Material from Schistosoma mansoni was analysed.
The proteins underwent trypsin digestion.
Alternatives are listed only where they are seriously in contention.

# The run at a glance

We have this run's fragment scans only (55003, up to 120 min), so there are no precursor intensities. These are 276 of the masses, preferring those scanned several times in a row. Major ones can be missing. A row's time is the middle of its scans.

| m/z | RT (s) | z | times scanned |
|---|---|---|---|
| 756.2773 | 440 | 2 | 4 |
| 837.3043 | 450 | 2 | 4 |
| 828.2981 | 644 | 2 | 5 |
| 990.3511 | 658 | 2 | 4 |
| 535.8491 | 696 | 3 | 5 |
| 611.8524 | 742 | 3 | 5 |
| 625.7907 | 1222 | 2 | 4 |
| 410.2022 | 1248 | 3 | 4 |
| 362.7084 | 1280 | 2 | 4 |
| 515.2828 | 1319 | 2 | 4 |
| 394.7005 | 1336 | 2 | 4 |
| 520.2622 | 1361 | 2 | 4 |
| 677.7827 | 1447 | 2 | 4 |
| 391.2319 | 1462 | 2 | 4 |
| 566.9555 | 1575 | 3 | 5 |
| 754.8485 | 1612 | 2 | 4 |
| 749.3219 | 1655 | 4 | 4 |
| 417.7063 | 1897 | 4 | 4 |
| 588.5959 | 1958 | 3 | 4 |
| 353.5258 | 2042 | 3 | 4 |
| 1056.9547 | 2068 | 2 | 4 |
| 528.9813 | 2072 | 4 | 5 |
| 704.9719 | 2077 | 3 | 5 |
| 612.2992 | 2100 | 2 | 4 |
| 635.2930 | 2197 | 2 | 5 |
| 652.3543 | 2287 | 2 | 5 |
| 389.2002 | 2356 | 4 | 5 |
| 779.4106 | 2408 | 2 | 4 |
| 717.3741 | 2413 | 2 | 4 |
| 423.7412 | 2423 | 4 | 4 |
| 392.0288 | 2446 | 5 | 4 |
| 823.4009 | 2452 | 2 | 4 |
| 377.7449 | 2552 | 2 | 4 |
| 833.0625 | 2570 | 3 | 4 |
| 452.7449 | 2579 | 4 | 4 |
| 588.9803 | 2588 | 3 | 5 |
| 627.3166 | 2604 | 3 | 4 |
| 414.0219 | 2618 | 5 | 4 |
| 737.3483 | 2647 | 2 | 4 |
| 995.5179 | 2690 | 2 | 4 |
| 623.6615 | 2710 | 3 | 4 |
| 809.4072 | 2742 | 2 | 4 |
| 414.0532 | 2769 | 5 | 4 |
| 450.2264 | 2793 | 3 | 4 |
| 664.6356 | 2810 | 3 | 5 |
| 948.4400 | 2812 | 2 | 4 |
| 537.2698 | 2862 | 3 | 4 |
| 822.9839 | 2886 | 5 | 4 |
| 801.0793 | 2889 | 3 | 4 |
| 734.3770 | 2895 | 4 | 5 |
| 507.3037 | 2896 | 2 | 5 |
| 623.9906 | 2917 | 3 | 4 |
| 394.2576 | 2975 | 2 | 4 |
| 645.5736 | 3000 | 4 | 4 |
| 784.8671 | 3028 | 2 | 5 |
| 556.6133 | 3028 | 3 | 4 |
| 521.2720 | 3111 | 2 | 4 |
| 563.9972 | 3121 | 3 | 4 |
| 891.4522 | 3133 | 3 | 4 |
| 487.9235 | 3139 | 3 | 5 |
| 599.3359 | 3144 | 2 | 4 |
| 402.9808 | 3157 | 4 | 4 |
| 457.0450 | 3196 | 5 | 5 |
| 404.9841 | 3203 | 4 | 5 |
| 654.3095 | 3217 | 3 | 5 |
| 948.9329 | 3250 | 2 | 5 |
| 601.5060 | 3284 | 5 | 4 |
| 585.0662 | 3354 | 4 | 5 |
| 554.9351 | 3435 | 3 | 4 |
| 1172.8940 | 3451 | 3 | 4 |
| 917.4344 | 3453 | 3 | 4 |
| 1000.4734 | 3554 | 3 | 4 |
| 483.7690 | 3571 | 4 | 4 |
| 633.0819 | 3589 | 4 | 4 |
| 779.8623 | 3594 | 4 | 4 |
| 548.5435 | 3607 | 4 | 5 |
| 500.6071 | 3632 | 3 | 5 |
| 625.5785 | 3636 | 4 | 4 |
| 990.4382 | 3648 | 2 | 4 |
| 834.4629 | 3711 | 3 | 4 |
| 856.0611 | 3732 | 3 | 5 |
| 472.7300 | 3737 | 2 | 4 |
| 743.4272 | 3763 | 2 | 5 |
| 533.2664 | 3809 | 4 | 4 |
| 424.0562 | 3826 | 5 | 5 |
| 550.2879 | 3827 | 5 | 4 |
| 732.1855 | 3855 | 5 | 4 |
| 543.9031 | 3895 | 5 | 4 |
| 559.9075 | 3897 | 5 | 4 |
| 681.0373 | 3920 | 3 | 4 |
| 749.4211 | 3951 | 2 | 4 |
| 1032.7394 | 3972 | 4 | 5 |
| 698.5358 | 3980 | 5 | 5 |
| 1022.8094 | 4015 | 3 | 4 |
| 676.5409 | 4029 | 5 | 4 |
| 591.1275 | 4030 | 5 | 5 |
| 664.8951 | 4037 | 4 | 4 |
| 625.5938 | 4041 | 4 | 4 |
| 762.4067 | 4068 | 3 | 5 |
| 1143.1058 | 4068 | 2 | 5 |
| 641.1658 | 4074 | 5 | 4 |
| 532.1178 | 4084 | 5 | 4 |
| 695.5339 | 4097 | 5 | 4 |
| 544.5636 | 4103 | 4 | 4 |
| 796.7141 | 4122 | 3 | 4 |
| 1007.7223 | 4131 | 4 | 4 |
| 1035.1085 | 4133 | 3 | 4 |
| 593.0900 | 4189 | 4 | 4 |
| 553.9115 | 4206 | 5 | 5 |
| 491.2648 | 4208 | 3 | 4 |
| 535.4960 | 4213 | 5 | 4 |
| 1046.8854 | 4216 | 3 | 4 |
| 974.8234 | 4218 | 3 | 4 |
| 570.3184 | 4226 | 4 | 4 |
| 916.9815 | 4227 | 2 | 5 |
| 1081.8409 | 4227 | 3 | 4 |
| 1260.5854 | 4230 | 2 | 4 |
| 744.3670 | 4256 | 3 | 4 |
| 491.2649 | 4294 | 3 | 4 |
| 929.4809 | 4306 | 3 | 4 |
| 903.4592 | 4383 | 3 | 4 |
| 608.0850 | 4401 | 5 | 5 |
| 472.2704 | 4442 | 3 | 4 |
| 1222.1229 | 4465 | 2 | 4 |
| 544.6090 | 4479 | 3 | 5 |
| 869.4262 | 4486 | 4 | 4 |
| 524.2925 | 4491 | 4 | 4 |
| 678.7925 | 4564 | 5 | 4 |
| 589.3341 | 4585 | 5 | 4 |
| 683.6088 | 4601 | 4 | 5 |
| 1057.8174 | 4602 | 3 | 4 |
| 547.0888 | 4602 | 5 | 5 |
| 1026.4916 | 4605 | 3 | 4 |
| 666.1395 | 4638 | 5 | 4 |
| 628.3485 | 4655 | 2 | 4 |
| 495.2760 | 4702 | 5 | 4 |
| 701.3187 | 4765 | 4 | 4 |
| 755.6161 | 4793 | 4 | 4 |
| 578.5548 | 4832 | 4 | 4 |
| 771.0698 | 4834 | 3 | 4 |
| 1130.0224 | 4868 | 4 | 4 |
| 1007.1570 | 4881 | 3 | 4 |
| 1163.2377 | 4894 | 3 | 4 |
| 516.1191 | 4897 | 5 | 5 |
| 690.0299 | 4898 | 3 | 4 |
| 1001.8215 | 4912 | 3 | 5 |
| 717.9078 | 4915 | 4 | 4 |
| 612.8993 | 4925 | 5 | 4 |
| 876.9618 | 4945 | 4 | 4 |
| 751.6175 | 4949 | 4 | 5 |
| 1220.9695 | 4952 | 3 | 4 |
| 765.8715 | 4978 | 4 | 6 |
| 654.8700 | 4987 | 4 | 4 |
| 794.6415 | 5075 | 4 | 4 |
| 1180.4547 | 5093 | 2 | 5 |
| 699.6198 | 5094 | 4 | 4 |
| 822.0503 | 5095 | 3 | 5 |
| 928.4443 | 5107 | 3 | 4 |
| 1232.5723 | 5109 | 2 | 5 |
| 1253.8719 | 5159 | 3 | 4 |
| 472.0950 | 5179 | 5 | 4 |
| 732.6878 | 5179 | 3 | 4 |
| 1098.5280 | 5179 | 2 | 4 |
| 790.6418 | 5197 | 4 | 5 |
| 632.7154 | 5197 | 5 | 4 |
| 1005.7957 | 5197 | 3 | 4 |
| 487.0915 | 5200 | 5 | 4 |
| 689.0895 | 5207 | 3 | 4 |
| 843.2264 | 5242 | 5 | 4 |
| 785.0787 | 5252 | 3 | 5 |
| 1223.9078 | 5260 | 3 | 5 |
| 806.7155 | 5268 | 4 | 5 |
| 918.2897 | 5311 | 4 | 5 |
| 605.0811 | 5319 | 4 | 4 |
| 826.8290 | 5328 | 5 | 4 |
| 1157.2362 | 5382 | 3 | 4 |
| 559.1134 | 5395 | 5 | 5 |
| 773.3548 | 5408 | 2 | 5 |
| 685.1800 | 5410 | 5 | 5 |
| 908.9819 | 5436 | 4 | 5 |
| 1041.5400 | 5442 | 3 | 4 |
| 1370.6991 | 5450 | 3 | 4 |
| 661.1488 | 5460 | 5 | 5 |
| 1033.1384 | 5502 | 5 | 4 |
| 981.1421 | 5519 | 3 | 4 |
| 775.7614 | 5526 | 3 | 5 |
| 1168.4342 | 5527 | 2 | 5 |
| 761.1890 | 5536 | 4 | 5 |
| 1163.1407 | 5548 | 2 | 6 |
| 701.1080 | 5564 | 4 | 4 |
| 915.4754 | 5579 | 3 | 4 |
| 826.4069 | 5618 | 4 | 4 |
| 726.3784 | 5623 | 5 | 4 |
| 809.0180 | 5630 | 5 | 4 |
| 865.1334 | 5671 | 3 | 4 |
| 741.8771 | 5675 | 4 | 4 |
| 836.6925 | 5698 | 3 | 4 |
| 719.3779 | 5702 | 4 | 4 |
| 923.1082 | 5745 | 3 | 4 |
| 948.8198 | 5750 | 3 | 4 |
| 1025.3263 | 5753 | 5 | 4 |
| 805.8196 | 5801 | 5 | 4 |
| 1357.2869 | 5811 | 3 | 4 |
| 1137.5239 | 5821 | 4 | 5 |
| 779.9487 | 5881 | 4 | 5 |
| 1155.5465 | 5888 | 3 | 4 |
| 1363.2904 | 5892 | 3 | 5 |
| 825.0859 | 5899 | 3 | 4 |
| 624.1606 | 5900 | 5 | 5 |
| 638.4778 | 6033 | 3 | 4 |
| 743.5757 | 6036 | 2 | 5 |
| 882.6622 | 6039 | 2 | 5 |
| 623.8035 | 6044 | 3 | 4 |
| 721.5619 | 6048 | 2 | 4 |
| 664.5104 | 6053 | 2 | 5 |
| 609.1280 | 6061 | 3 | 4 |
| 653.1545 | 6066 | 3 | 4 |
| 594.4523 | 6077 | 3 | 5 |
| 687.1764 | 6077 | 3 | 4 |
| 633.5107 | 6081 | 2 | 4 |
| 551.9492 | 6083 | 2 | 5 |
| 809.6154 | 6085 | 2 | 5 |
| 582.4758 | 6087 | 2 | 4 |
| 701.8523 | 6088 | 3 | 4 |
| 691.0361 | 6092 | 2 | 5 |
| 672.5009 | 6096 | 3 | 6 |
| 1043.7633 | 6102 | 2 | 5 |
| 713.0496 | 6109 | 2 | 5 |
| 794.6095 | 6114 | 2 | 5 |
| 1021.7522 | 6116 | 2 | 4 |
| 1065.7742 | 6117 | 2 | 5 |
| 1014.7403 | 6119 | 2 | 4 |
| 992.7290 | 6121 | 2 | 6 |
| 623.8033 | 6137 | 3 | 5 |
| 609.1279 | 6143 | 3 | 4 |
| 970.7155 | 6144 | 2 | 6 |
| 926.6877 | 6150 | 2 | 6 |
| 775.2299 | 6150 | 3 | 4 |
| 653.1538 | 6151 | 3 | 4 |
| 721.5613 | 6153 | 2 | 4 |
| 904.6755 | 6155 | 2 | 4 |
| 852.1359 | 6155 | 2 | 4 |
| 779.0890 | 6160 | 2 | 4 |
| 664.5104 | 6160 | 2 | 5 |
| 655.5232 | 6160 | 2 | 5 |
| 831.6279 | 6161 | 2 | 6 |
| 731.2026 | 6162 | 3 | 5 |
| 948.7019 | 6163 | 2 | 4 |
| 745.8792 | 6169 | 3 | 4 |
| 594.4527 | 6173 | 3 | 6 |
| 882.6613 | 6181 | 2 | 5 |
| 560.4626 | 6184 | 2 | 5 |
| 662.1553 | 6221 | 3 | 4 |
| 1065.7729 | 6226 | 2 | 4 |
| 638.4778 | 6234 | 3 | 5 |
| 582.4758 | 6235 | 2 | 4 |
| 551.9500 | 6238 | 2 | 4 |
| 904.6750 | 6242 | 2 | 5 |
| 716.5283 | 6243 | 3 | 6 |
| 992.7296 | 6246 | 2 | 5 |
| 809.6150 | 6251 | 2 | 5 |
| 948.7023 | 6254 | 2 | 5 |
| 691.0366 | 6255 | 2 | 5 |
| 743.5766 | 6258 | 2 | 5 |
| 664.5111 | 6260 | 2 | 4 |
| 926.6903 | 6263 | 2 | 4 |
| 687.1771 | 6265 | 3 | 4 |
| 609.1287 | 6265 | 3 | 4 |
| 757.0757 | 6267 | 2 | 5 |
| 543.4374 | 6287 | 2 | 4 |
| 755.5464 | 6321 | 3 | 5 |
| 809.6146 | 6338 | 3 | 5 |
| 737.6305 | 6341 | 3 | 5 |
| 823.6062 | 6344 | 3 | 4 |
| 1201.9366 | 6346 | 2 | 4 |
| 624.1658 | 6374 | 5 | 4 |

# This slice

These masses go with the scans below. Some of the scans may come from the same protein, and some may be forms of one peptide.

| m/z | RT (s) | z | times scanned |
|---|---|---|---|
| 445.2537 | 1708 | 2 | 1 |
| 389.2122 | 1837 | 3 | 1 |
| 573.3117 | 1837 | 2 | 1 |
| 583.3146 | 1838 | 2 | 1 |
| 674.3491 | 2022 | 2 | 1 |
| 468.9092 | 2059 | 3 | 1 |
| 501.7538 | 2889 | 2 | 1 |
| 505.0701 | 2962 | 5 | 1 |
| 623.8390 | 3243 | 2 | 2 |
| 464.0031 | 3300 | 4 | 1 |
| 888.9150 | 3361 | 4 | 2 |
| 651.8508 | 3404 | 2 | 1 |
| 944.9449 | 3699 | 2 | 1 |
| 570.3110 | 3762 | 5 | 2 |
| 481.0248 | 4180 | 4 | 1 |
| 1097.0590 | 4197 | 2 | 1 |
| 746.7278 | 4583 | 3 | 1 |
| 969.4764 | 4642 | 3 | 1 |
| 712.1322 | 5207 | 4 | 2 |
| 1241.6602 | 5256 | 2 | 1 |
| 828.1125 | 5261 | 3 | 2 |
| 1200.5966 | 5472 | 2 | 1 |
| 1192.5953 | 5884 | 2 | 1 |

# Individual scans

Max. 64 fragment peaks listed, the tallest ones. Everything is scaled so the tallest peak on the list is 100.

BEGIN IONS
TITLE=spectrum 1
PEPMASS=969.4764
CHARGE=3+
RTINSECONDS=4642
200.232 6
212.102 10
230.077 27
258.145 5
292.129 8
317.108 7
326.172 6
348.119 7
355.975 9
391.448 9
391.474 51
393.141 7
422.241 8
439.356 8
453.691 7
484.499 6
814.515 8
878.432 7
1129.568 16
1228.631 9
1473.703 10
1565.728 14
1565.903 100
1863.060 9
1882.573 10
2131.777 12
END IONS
Hits:
  SNDDAKPTLFTSQTTAVNFMTTLFQK	weak
Source protein: Translocation protein SEC62 (G4VMU1), if the peptide is right
Explained peaks:
mz,ion
1129.57,y9
1228.63,y10
422.24,y3
317.11,b3
258.15,y2-NH3

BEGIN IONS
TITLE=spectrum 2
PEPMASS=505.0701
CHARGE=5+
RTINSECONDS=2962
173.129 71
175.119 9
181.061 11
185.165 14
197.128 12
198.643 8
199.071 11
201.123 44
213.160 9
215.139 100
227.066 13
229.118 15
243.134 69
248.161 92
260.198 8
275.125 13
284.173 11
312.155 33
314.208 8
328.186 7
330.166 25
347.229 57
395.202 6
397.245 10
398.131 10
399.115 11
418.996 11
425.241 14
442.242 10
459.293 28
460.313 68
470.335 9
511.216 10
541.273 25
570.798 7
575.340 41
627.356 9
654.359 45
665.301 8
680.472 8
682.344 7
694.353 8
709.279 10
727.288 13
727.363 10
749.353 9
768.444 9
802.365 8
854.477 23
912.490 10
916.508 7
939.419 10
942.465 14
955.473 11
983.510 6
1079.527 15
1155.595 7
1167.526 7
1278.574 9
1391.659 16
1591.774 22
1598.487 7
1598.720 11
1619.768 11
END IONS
Hits:
  LESILTTHHHLDHAGGNLDLVTK	strong
Source protein: hydroxyacylglutathione hydrolase (G4VRK1)
Explained peaks:
mz,ion
215.14,a2
248.16,y2
173.13,int(SI-CO)
243.13,b2
460.31,y4
347.23,y3
201.12,int(SI)
575.34,y5
312.16,b3-H2O
330.17,b3
229.12,int(LD)
185.17,int(LV-CO)
425.24,b4-H2O
275.13,int(HH)
213.16,int(LV)
314.21,int(SIL)
328.19,int(DLV)
916.51,y9

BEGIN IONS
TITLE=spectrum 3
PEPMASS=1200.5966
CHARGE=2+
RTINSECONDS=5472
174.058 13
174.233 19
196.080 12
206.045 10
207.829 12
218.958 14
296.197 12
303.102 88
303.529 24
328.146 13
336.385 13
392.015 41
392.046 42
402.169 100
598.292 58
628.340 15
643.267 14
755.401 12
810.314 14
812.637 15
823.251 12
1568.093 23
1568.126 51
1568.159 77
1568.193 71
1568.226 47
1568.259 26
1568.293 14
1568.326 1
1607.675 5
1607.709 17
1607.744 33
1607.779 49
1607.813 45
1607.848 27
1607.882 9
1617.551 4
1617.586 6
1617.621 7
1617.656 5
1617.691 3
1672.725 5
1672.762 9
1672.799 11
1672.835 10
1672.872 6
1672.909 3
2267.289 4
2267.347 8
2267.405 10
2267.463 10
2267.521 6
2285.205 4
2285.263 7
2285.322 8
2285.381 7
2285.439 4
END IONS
Hits:
  [+42.0106]-MEVITIPALSDNYM[+15.9949]YVVIDR	weak
Source protein: hydroxyacylglutathione hydrolase (G4VRK1), if the peptide is right
Explained peaks:
mz,ion
402.17,b3
303.10,b2
598.29,b5-H2O
1607.81,y14-CH4SO
174.06,b1

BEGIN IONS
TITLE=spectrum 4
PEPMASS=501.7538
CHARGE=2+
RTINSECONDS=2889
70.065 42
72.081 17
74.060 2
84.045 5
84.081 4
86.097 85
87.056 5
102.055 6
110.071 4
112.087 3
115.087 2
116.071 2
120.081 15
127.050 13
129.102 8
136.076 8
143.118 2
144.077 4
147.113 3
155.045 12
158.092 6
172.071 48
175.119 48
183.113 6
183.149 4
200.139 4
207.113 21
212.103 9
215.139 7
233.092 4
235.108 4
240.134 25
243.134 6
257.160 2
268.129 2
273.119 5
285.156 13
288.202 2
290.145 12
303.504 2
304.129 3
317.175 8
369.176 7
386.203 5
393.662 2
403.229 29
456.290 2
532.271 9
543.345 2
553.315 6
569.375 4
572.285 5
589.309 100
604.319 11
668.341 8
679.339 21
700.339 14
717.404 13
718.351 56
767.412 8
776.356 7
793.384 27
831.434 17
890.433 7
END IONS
Hits:
  GNLEWLDR	very strong
Source protein: Vacuolar protein-sorting-associated protein 25 (G4LXB4)
Explained peaks:
mz,ion
589.31,y4
86.10,imm. L/I
718.35,y5
172.07,b2
175.12,y1
403.23,y3
831.43,y6
700.34,y5-H2O
285.16,b3
155.05,b2-NH3
290.15,y2
215.14,int(LE-CO)
243.13,int(LE)
102.06,imm. E
158.09,y1-NH3
386.20,y3-NH3
87.06,imm. N
572.29,y4-NH3
84.05,imm. E-H2O
273.12,y2-NH3
144.08,a2
112.09,imm. R-NH3
257.16,a3
268.13,b3-NH3

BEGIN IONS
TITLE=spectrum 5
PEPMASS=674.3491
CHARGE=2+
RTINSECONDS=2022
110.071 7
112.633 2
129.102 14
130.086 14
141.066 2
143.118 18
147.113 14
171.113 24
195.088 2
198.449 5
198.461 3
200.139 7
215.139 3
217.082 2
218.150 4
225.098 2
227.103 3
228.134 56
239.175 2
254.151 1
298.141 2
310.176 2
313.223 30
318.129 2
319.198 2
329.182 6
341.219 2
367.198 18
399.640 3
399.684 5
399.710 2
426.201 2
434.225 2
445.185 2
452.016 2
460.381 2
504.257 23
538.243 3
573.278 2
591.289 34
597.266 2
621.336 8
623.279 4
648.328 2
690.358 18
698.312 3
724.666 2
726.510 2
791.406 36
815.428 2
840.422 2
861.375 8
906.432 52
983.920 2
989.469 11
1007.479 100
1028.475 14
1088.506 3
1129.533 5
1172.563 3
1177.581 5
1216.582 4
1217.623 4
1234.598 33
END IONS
Hits:
  IGGLTDTVSHGYK	very strong
Source protein: hydroxyacylglutathione hydrolase (G4VRK1)
Explained peaks:
mz,ion
1007.48,y9
228.13,b3
906.43,y8
791.41,y7
591.29,y5
1234.60,y12
313.22,a4
171.11,b2
504.26,y4
143.12,a2
367.20,y3
690.36,y6
129.10,y1-H2O
147.11,y1
130.09,y1-NH3
989.47,y9-H2O
110.07,imm. H
200.14,a3
329.18,int(GGLT)
1177.58,y11
215.14,int(LT)
445.19,int(SHGY)
310.18,y2
341.22,b4
217.08,int(TD)
318.13,int(TDT)
195.09,int(HG)
573.28,y5-H2O
225.10,int(SH)

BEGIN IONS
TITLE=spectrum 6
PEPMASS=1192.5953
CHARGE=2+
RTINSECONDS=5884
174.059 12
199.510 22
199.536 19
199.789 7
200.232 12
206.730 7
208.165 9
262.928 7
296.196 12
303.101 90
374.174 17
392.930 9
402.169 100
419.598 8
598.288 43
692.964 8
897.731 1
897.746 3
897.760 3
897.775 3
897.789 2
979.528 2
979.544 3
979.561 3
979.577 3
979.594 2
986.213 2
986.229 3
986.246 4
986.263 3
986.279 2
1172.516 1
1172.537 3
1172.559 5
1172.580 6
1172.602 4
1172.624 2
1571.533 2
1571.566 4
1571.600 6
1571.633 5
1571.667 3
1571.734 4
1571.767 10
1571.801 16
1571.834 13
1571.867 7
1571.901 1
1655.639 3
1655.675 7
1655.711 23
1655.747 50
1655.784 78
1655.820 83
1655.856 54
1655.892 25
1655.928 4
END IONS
Hits:
  [+42.0106]-MEVITIPALSDNYMYVVIDR	strong
Source protein: hydroxyacylglutathione hydrolase (G4VRK1)
Explained peaks:
mz,ion
402.17,b3
303.10,b2
1655.82,y14
598.29,b5-H2O
374.17,a3
174.06,b1
1172.58,y9

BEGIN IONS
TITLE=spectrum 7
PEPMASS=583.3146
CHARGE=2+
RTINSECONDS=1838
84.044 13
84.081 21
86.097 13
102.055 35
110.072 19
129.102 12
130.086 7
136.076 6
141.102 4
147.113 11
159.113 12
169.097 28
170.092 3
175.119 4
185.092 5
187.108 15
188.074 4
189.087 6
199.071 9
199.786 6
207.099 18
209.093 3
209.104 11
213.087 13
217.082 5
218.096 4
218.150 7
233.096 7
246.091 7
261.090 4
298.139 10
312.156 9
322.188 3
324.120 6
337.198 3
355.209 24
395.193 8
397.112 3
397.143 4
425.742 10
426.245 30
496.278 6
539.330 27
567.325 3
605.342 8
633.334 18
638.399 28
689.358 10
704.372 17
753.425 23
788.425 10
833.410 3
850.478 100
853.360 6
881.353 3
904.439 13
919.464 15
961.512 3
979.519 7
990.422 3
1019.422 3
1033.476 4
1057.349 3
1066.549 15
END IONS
Hits:
  VSEPDVLAHAK	very strong
Source protein: hydroxyacylglutathione hydrolase (G4VRK1)
Explained peaks:
mz,ion
850.48,y8
102.06,imm. E
426.25,y4
169.10,b2-H2O
638.40,y6
539.33,y5
355.21,y3
753.43,y7
84.08,imm. K-NH3
110.07,imm. H
633.33,int(PDVLAH)
187.11,b2
1066.55,y10
86.10,imm. L/I
84.04,imm. E-H2O
213.09,int(PD)
129.10,y1-H2O
159.11,a2
147.11,y1
209.10,int(AH)
298.14,b3-H2O
425.74,y8^2
312.16,int(PDV)
199.07,int(SE-H2O)
395.19,b4-H2O
130.09,y1-NH3
218.15,y2
979.52,y9
496.28,int(PDVLA)
189.09,int(SE-CO)
185.09,int(PD-CO)
217.08,int(SE)
322.19,int(LAH)
961.51,y9-H2O
337.20,y3-H2O

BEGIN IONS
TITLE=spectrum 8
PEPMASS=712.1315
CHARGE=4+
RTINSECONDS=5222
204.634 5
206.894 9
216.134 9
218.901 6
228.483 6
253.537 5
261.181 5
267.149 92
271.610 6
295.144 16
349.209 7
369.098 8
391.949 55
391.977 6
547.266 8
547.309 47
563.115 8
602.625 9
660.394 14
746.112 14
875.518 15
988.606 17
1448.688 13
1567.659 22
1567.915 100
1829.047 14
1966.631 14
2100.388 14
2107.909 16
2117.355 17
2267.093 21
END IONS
Hits:
  FFEGTAEQM[+15.9949]FKALIEVLSKLPTTTK	strong
Source protein: hydroxyacylglutathione hydrolase (G4VRK1)
Explained peaks:
mz,ion
267.15,a2
547.31,y5
988.61,y9
295.14,b2
875.52,y8
660.39,y6
349.21,y3

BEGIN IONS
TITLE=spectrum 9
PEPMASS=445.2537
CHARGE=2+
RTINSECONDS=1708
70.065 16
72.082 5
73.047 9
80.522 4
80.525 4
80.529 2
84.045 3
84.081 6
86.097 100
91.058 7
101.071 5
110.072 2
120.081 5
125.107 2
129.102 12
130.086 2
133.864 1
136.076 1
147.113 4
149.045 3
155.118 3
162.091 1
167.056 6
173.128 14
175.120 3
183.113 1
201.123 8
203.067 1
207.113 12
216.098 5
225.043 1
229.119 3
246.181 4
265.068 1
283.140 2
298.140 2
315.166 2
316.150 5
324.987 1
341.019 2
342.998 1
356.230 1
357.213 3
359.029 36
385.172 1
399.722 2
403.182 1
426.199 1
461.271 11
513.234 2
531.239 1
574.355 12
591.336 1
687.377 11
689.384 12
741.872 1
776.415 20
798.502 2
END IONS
Hits:
  LSDLSQVK	very strong
Source protein: Glycine cleavage system H protein (A0A3Q0KRX6)
Explained peaks:
mz,ion
86.10,imm. L/I
776.42,y7
173.13,a2
574.36,y5
689.38,y6
129.10,y1-H2O
461.27,y4
201.12,b2
84.08,imm. K-NH3
316.15,b3
216.10,int(SQ)
72.08,imm. V
101.07,imm. Q
147.11,y1
246.18,y2
357.21,y3-NH3
229.12,int(DL)
84.05,imm. Q-NH3
298.14,b3-H2O
130.09,y1-NH3
315.17,int(SQV)
356.23,y3-H2O
183.11,b2-H2O
403.18,int(SDLS)
203.07,int(SD)

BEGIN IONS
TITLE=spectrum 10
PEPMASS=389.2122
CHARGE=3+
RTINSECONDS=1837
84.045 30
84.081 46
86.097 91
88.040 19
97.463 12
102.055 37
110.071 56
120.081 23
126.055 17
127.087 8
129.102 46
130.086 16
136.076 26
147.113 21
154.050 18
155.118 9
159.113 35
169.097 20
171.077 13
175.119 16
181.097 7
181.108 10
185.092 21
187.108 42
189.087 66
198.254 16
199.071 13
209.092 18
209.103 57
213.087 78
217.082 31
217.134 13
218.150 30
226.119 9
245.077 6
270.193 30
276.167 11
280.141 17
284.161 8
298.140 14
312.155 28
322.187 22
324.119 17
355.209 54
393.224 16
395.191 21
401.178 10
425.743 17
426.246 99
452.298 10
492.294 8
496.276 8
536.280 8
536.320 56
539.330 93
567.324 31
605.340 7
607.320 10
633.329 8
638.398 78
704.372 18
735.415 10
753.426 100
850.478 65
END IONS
Same neutral mass as scan 7, in a different charge state and at about the same time. Recurring here: that scan's y2, y3, y4, y5, y6, y7, y8 and y8^2.
Hits:
  VSEPDVLAHAK	very strong
Source protein: hydroxyacylglutathione hydrolase (G4VRK1)
Explained peaks:
mz,ion
753.43,y7
426.25,y4
539.33,y5
86.10,imm. L/I
638.40,y6
213.09,int(PD)
189.09,int(SE-CO)
850.48,y8
209.10,int(AH)
110.07,imm. H
355.21,y3
129.10,y1-H2O
84.08,imm. K-NH3
187.11,b2
102.06,imm. E
159.11,a2
217.08,int(SE)
84.05,imm. E-H2O
218.15,y2
312.16,int(PDV)
322.19,int(LAH)
147.11,y1
185.09,int(PD-CO)
395.19,b4-H2O
169.10,b2-H2O
88.04,imm. D
425.74,y8^2
280.14,int(AHA)
393.22,int(LAHA)
130.09,y1-NH3
298.14,b3-H2O
199.07,int(SE-H2O)
735.42,y7-H2O
181.11,int(AH-CO)
496.28,int(PDVLA)

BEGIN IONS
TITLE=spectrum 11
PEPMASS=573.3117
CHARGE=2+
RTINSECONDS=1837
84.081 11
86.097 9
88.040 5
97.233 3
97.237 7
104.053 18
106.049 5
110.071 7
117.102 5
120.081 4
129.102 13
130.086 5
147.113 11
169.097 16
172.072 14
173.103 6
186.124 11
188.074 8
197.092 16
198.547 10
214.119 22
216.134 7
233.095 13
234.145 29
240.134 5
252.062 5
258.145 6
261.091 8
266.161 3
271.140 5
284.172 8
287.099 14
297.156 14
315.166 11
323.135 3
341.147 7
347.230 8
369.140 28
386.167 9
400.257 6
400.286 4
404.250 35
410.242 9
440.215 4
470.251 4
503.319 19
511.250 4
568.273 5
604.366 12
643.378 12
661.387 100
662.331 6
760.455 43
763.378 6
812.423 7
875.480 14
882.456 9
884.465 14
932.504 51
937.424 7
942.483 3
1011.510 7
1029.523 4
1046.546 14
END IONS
Hits:
  VNGDVGTVGISK	very strong
Source protein: Glycine cleavage system H protein (A0A3Q0KRX6)
Explained peaks:
mz,ion
661.39,y7
932.50,y10
760.46,y8
404.25,y4
234.15,y2
369.14,b4-NH3
214.12,b2
503.32,y5
197.09,b2-NH3
875.48,y9
172.07,int(NG)
287.10,int(NGD)
1046.55,y11
129.10,y1-H2O
604.37,y6
643.38,y7-H2O
84.08,imm. K-NH3
147.11,y1
186.12,a2
315.17,int(GTVG)
86.10,imm. L/I
386.17,b4
347.23,y3
216.13,y2-H2O
258.15,int(VGT)
88.04,imm. D
130.09,y1-NH3
271.14,b3
240.13,int(VGT-H2O)
1029.52,y11-NH3

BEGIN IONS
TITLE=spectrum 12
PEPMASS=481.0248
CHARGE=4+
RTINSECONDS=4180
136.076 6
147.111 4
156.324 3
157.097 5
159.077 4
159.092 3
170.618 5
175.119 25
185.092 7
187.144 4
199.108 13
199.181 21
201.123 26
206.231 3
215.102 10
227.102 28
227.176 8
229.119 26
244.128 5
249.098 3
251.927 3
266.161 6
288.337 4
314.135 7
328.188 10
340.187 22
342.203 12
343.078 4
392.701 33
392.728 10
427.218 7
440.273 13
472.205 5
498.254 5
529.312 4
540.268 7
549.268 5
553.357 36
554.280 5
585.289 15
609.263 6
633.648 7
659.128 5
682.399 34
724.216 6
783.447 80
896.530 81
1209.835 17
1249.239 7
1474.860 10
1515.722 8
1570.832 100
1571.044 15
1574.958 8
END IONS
Hits:
  SASPELVDLILTELHKR	very strong
Source protein: Vacuolar protein-sorting-associated protein 25 (G4LXB4)
Explained peaks:
mz,ion
896.53,y7
783.45,y6
553.36,y4
682.40,y5
175.12,y1
340.19,int(PEL)
585.29,b6
440.27,y3
342.20,int(ELV)
328.19,int(LVD)
314.14,int(SPE)
427.22,int(SPEL)
472.21,b5
554.28,int(PELVD)
159.08,b2

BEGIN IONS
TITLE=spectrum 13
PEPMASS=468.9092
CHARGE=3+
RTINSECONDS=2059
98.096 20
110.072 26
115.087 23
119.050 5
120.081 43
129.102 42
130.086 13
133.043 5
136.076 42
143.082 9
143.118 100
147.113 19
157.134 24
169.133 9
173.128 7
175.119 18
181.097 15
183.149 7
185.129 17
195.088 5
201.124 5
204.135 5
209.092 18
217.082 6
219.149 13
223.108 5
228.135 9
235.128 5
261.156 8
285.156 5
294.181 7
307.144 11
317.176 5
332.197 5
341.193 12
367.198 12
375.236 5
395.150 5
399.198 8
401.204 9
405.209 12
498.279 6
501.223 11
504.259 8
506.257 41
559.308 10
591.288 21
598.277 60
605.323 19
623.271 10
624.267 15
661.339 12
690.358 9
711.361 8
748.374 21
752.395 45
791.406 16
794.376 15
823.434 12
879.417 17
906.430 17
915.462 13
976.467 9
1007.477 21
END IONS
Compared with scan 5, the neutral mass is about 57.02 Da heavier. Recurring here: scan 5's y1, y3, y4, y5, y6, y7, y8 and y9. Shifted by that mass: scan 5's b2 to 228.14, b3 to 285.16.
Hits:
  [+57.0215]-IGGLTDTVSHGYK	moderate
Source protein: hydroxyacylglutathione hydrolase (G4VRK1), if the peptide is right
Explained peaks:
mz,ion
143.12,a1
136.08,imm. Y
129.10,y1-H2O
110.07,imm. H
591.29,y5
1007.48,y9
147.11,y1
906.43,y8
791.41,y7
130.09,y1-NH3
367.20,y3
228.14,b2
690.36,y6
504.26,y4
285.16,b3

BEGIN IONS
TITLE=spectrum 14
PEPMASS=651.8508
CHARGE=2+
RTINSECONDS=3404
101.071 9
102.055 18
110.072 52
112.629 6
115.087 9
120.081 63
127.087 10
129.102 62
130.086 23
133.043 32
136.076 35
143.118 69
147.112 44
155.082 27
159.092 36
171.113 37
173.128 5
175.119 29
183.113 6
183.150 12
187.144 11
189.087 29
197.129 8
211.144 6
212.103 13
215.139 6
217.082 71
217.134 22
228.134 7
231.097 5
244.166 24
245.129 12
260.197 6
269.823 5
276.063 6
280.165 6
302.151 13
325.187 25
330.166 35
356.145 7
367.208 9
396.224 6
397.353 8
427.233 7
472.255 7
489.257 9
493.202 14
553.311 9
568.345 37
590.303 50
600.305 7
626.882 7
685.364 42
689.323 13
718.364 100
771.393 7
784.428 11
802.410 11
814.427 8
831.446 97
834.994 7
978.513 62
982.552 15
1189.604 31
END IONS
Hits:
  LGGPFLQTWQR	very strong
Source protein: Protein-serine/threonine kinase (A0A3Q0KV99)
Explained peaks:
mz,ion
718.36,y5
831.45,y6
143.12,a2
120.08,imm. F
978.51,y7
590.30,y4
171.11,b2
159.09,imm. W
1189.60,y10
175.12,y1
155.08,int(GP)
325.19,b4
217.13,int(PF-CO)
302.15,int(GPF)
212.10,int(GGP)
245.13,int(PF)
127.09,int(GP-CO)
489.26,y3
101.07,imm. Q
814.43,y6-NH3
228.13,b3
472.26,b5

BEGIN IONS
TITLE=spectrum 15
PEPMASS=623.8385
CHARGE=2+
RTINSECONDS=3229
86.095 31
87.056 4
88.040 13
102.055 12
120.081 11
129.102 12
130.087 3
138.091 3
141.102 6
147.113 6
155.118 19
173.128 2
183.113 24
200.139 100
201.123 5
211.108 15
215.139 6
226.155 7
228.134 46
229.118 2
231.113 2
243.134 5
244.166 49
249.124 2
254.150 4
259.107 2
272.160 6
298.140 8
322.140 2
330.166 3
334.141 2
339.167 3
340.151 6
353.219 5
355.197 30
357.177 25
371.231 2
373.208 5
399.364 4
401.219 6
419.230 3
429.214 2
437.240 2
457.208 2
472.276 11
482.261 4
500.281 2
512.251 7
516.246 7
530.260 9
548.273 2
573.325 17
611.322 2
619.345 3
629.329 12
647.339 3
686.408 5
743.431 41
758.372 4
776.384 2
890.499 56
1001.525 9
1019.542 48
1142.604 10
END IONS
Hits:
  NLEFGLTVEPK	very strong
Source protein: hydroxyacylglutathione hydrolase (G4VRK1)
Explained peaks:
mz,ion
200.14,a2
890.50,y8
244.17,y2
1019.54,y9
228.13,b2
743.43,y7
86.10,imm. L/I
355.20,y3-H2O
357.18,b3
183.11,int(TV-H2O)
573.33,y5
211.11,b2-NH3
129.10,y1-H2O
102.06,imm. E
120.08,imm. F
472.28,y4
1001.53,y9-H2O
226.16,y2-H2O
215.14,int(LT)
147.11,y1
340.15,b3-NH3
272.16,int(GLT)
201.12,int(TV)
373.21,y3
686.41,y6
243.13,int(LE)
87.06,a1
254.15,int(GLT-H2O)
758.37,b7-NH3
419.23,int(FGLT)
130.09,y1-NH3
339.17,b3-H2O
330.17,int(TVE)
229.12,int(VE)
334.14,int(EFG)
173.13,int(TV-CO)
437.24,y8-NH3^2
371.23,int(GLTV)

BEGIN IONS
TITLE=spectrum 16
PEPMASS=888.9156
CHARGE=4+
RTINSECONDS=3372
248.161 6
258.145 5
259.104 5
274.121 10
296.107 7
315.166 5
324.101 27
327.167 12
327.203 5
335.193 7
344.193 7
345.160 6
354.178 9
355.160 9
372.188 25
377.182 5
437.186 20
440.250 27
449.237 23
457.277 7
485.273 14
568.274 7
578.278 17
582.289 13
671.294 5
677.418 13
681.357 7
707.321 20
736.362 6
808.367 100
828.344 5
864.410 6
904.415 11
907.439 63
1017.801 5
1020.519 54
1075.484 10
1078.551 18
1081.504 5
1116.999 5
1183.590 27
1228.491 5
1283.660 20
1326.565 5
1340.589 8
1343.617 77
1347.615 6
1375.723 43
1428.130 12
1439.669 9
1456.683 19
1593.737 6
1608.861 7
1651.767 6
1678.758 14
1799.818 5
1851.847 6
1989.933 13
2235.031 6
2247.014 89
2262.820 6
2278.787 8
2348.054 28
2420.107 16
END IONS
Hits:
  IGSNLNVYC[+57.0215]LATPC[+57.0215]HTTGHIC[+57.0215]YLVTEENSTK	very strong
Source protein: hydroxyacylglutathione hydrolase (G4VRK1)
Explained peaks:
mz,ion
808.37,y7
2247.01,y19
1343.62,y11
907.44,y8
1020.52,y9
2348.05,y20
1183.59,y10
324.10,int(YC[+57.0215])
372.19,b4
449.24,y4
437.19,int(YC[+57.0215]L)
707.32,y6
578.28,y5
485.27,b5
582.29,b6-NH3
1989.93,y17
1428.13,y24^2
274.12,int(C[+57.0215]L)
1075.48,y18^2
1439.67,y12-NH3
354.18,b4-H2O
355.16,b4-NH3
335.19,y3
296.11,int(YC[+57.0215]-CO)
344.19,a4
457.28,a5
681.36,b7-NH3
248.16,y2
345.16,y6-H2O^2
258.15,b3
315.17,int(SNL)
377.18,int(NVY)
327.20,int(LNV)
259.10,int(GSN)

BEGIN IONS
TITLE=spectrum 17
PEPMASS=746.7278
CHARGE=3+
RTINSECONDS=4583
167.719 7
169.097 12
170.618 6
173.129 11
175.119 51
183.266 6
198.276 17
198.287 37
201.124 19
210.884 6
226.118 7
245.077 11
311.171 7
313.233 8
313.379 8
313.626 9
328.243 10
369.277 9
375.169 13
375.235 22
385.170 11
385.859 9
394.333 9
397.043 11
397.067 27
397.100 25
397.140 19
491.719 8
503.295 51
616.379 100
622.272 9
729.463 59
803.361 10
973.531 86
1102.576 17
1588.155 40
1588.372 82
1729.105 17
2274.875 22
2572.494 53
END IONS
Hits:
  KLPADTFSLYEDEILQSLR	strong
Source protein: Protein-serine/threonine kinase (A0A3Q0KV99)
Explained peaks:
mz,ion
616.38,y5
973.53,b9
729.46,y6
175.12,y1
503.30,y4
375.24,y3
201.12,int(SL)
1102.58,y9
169.10,int(PA)
245.08,int(ED)
173.13,int(SL-CO)
385.17,int(PADT)

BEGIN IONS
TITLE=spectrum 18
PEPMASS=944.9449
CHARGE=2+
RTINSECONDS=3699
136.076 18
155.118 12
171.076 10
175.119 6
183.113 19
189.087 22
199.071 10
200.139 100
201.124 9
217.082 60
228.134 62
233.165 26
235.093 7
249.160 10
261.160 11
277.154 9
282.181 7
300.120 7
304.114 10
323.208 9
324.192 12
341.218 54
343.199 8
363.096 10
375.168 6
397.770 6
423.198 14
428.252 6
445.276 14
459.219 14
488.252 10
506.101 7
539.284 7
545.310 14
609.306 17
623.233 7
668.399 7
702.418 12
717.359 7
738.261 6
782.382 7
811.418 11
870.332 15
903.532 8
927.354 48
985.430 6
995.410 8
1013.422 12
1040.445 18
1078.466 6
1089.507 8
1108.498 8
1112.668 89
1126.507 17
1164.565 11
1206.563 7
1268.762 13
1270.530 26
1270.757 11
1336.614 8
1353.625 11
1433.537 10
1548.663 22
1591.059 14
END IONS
Hits:
  NLLSEENYDKFLTSES	very strong
Source protein: Glycine cleavage system H protein (A0A3Q0KRX6)
Explained peaks:
mz,ion
200.14,a2
228.13,b2
217.08,y2-H2O
341.22,b3
233.17,int(FL-CO)
1548.66,y13
189.09,int(TS)
183.11,int(LS-H2O)
136.08,imm. Y
324.19,b3-NH3
811.42,y7
261.16,int(FL)
1353.63,b11
304.11,y3-H2O
171.08,int(TS-H2O)
323.21,b3-H2O
201.12,int(LS)
1336.61,b11-NH3
1089.51,y9
235.09,y2
539.28,b5-H2O
1206.56,b10
1078.47,b9
428.25,b4
Likely also present: IYTQLGVPITVTGVAQVK (2+), giving b2 277.15, y4 445.28, y7 702.42, y11 1112.67, y13 1268.76

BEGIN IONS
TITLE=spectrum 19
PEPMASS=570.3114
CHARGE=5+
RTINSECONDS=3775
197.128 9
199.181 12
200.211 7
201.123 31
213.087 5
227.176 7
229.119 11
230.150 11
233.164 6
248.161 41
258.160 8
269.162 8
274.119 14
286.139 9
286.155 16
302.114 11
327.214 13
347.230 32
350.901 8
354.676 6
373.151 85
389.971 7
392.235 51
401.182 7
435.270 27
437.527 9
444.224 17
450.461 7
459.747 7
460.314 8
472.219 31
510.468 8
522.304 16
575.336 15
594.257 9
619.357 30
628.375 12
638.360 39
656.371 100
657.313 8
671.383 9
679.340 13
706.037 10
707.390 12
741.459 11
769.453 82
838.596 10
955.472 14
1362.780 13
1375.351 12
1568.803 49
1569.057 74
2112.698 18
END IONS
Relative to scan 2, the neutral mass is about 326.21 Da heavier. The peaks in common include scan 2's y2, y3, y4 and y5. Moved by the same mass: that scan's b3 to 656.37 (b6 here).
Hits:
  GLRLESILTTHHHLDHAGGNLDLVTK	strong
Source protein: hydroxyacylglutathione hydrolase (G4VRK1)
Explained peaks:
mz,ion
656.37,b6
769.45,b7
248.16,y2
638.36,b6-H2O
347.23,y3
575.34,y5
327.21,b3
628.38,a6
741.46,a7
230.15,y2-H2O
460.31,y4

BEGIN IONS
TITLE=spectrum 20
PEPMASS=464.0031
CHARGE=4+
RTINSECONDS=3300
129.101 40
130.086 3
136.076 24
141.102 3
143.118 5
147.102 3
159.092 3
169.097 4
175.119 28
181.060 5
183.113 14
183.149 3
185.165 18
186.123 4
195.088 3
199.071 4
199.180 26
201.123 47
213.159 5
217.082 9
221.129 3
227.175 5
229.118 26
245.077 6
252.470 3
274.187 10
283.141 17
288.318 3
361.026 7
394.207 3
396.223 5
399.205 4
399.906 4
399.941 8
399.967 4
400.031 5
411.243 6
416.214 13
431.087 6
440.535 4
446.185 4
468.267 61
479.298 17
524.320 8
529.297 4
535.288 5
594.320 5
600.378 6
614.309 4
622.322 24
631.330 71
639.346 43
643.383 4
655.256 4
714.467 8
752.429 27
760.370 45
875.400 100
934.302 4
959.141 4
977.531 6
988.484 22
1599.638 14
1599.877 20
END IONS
Hits:
  DLKPANILLDEYGHVR	very strong
Source protein: Protein-serine/threonine kinase (A0A3Q0KV99)
Explained peaks:
mz,ion
875.40,y7
631.33,y5
468.27,y4
201.12,a2
760.37,y6
639.35,b6
175.12,y1
752.43,b7
199.18,int(IL-CO)
229.12,b2
622.32,b6-NH3
136.08,imm. Y
988.48,y8
283.14,int(PAN)
274.19,y2
217.08,int(DE-CO)
411.24,y3
245.08,int(DE)
227.18,int(IL)
396.22,int(PANI)
614.31,y5-NH3
169.10,int(PA)
141.10,int(PA-CO)
195.09,int(GH)

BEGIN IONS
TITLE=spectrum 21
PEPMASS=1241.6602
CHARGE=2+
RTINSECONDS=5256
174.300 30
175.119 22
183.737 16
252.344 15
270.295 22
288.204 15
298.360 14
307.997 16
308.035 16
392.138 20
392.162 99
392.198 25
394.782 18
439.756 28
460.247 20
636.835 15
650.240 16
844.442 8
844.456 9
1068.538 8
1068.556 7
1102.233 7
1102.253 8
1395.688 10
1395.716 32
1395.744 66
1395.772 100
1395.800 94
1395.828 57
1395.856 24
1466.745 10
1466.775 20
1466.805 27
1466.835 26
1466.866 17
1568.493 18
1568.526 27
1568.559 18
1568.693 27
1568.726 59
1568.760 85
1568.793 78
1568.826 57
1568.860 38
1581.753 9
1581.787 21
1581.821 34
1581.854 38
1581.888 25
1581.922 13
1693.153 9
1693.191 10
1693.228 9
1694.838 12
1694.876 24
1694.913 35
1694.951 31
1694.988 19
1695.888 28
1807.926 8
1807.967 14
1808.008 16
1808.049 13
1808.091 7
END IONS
Hits:
  TFGNPASIIDAPLVEIAEINEIR	strong
Source protein: Ragulator complex protein LAMTOR1 (A0A5K4EXE4)
Explained peaks:
mz,ion
1395.77,y12
1581.85,y14
1694.95,y15
1466.84,y13
175.12,y1
1808.01,y16
288.20,y2
844.46,y7
1068.56,y9-H2O

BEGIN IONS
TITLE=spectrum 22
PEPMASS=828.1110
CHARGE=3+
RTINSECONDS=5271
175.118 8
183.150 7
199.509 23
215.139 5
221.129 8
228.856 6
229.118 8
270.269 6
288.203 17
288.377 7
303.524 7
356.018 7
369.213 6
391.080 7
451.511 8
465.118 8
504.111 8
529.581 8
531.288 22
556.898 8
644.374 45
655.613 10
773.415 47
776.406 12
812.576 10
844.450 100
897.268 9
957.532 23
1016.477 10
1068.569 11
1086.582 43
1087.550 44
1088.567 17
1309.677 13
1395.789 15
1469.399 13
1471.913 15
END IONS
The same neutral mass as scan 21, in a different charge state and at about the same time. Shared peaks include scan 21's y1, y2, y7 and y12.
Hits:
  TFGNPASIIDAPLVEIAEINEIR	strong
Source protein: Ragulator complex protein LAMTOR1 (A0A5K4EXE4)
Explained peaks:
mz,ion
844.45,y7
773.42,y6
644.37,y5
1087.55,b11
1086.58,y9
957.53,y8
531.29,y4
288.20,y2
1395.79,y12
1068.57,y9-H2O
229.12,int(ID)
175.12,y1
221.13,a2
369.21,int(PASI)

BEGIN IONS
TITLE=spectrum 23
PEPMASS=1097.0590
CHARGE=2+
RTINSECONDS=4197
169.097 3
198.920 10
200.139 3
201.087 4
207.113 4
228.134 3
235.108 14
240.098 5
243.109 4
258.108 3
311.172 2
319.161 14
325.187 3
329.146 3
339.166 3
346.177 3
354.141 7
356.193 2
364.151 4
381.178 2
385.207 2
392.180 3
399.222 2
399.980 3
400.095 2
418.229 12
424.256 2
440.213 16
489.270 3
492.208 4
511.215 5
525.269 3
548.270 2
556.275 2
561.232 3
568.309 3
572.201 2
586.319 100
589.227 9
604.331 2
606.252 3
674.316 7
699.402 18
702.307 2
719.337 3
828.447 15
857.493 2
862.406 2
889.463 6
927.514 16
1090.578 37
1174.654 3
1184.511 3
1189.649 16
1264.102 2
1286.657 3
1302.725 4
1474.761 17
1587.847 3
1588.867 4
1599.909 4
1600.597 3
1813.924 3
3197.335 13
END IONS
Hits:
  YAEQNLGDIVYVELPAVGDK	very strong
Source protein: Glycine cleavage system H protein (A0A3Q0KRX6)
Explained peaks:
mz,ion
586.32,y6
1090.58,y10
699.40,y7
440.21,int(PAVGD)
1189.65,y11
927.51,y9
828.45,y8
235.11,b2
319.16,y3
418.23,y4
589.23,b5-NH3
240.10,int(EQ-H2O)
1302.73,y12
492.21,b4
201.09,int(AE)
243.11,int(QN)
207.11,a2
364.15,b3
169.10,int(PA)
392.18,int(YVE)
489.27,y5
606.25,b5
258.11,int(EQ)
568.31,y6-H2O
325.19,int(PAVG)
200.14,int(NL-CO)
228.13,int(NL)
329.15,int(AEQ)
719.34,b6
702.31,b6-NH3
385.21,int(GDIV)
356.19,int(QNL)
399.22,int(LGDI)

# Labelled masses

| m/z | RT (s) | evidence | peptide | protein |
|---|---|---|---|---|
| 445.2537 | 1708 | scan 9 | LSDLSQVK | Glycine cleavage system H protein (A0A3Q0KRX6) |
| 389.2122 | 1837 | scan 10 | VSEPDVLAHAK | hydroxyacylglutathione hydrolase (G4VRK1) |
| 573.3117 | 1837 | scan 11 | VNGDVGTVGISK | Glycine cleavage system H protein (A0A3Q0KRX6) |
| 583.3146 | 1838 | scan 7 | VSEPDVLAHAK | hydroxyacylglutathione hydrolase (G4VRK1) |
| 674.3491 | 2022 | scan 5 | IGGLTDTVSHGYK | hydroxyacylglutathione hydrolase (G4VRK1) |
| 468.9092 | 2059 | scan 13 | [+57.0215]-IGGLTDTVSHGYK (uncertain) | hydroxyacylglutathione hydrolase (G4VRK1), if the peptide is right |
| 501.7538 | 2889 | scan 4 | GNLEWLDR | Vacuolar protein-sorting-associated protein 25 (G4LXB4) |
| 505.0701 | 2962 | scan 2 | LESILTTHHHLDHAGGNLDLVTK | hydroxyacylglutathione hydrolase (G4VRK1) |
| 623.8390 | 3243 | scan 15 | NLEFGLTVEPK | hydroxyacylglutathione hydrolase (G4VRK1) |
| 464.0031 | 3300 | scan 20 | DLKPANILLDEYGHVR | Protein-serine/threonine kinase (A0A3Q0KV99) |
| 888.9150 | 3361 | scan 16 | IGSNLNVYC[+57.0215]LATPC[+57.0215]HTTGHIC[+57.0215]YLVTEENSTK | hydroxyacylglutathione hydrolase (G4VRK1) |
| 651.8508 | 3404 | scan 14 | LGGPFLQTWQR | Protein-serine/threonine kinase (A0A3Q0KV99) |
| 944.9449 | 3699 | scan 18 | NLLSEENYDKFLTSES | Glycine cleavage system H protein (A0A3Q0KRX6) |
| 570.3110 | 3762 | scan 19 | GLRLESILTTHHHLDHAGGNLDLVTK | hydroxyacylglutathione hydrolase (G4VRK1) |
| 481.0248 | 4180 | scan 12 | SASPELVDLILTELHKR | Vacuolar protein-sorting-associated protein 25 (G4LXB4) |
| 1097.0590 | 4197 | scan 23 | YAEQNLGDIVYVELPAVGDK | Glycine cleavage system H protein (A0A3Q0KRX6) |
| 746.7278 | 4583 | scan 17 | KLPADTFSLYEDEILQSLR | Protein-serine/threonine kinase (A0A3Q0KV99) |
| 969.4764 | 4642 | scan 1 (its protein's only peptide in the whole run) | SNDDAKPTLFTSQTTAVNFMTTLFQK (uncertain) | Translocation protein SEC62 (G4VMU1), if the peptide is right (rests on one peptide) |
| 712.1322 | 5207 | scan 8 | FFEGTAEQM[+15.9949]FKALIEVLSKLPTTTK | hydroxyacylglutathione hydrolase (G4VRK1) |
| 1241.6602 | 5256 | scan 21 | TFGNPASIIDAPLVEIAEINEIR | Ragulator complex protein LAMTOR1 (A0A5K4EXE4) |
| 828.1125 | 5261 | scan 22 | TFGNPASIIDAPLVEIAEINEIR | Ragulator complex protein LAMTOR1 (A0A5K4EXE4) |
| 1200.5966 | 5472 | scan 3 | [+42.0106]-MEVITIPALSDNYM[+15.9949]YVVIDR (uncertain) | hydroxyacylglutathione hydrolase (G4VRK1), if the peptide is right |
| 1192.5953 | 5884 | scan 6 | [+42.0106]-MEVITIPALSDNYMYVVIDR | hydroxyacylglutathione hydrolase (G4VRK1) |

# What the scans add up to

- Scans 2, 5, 6, 7, 8, 10, 15, 16 and 19: 8 peptides of hydroxyacylglutathione hydrolase (G4VRK1). These scans cover residues 1-20, 44-69, 87-99, 102-132, 150-174, 185-195 and 233-243 of its 261 residues. Scans 3 and 13 may belong here too.
- Scans 4 and 12: 2 peptides of Vacuolar protein-sorting-associated protein 25 (G4LXB4). These scans cover residues 74-98 of its 180 residues.
- Scans 9, 11, 18 and 23: 4 peptides of Glycine cleavage system H protein (A0A3Q0KRX6). These scans cover residues 43-74 and 130-153 of its 153 residues.
- Scans 14, 17 and 20: 3 peptides of Protein-serine/threonine kinase (A0A3Q0KV99). These scans cover residues 144-162, 322-337 and 612-622 of its 839 residues.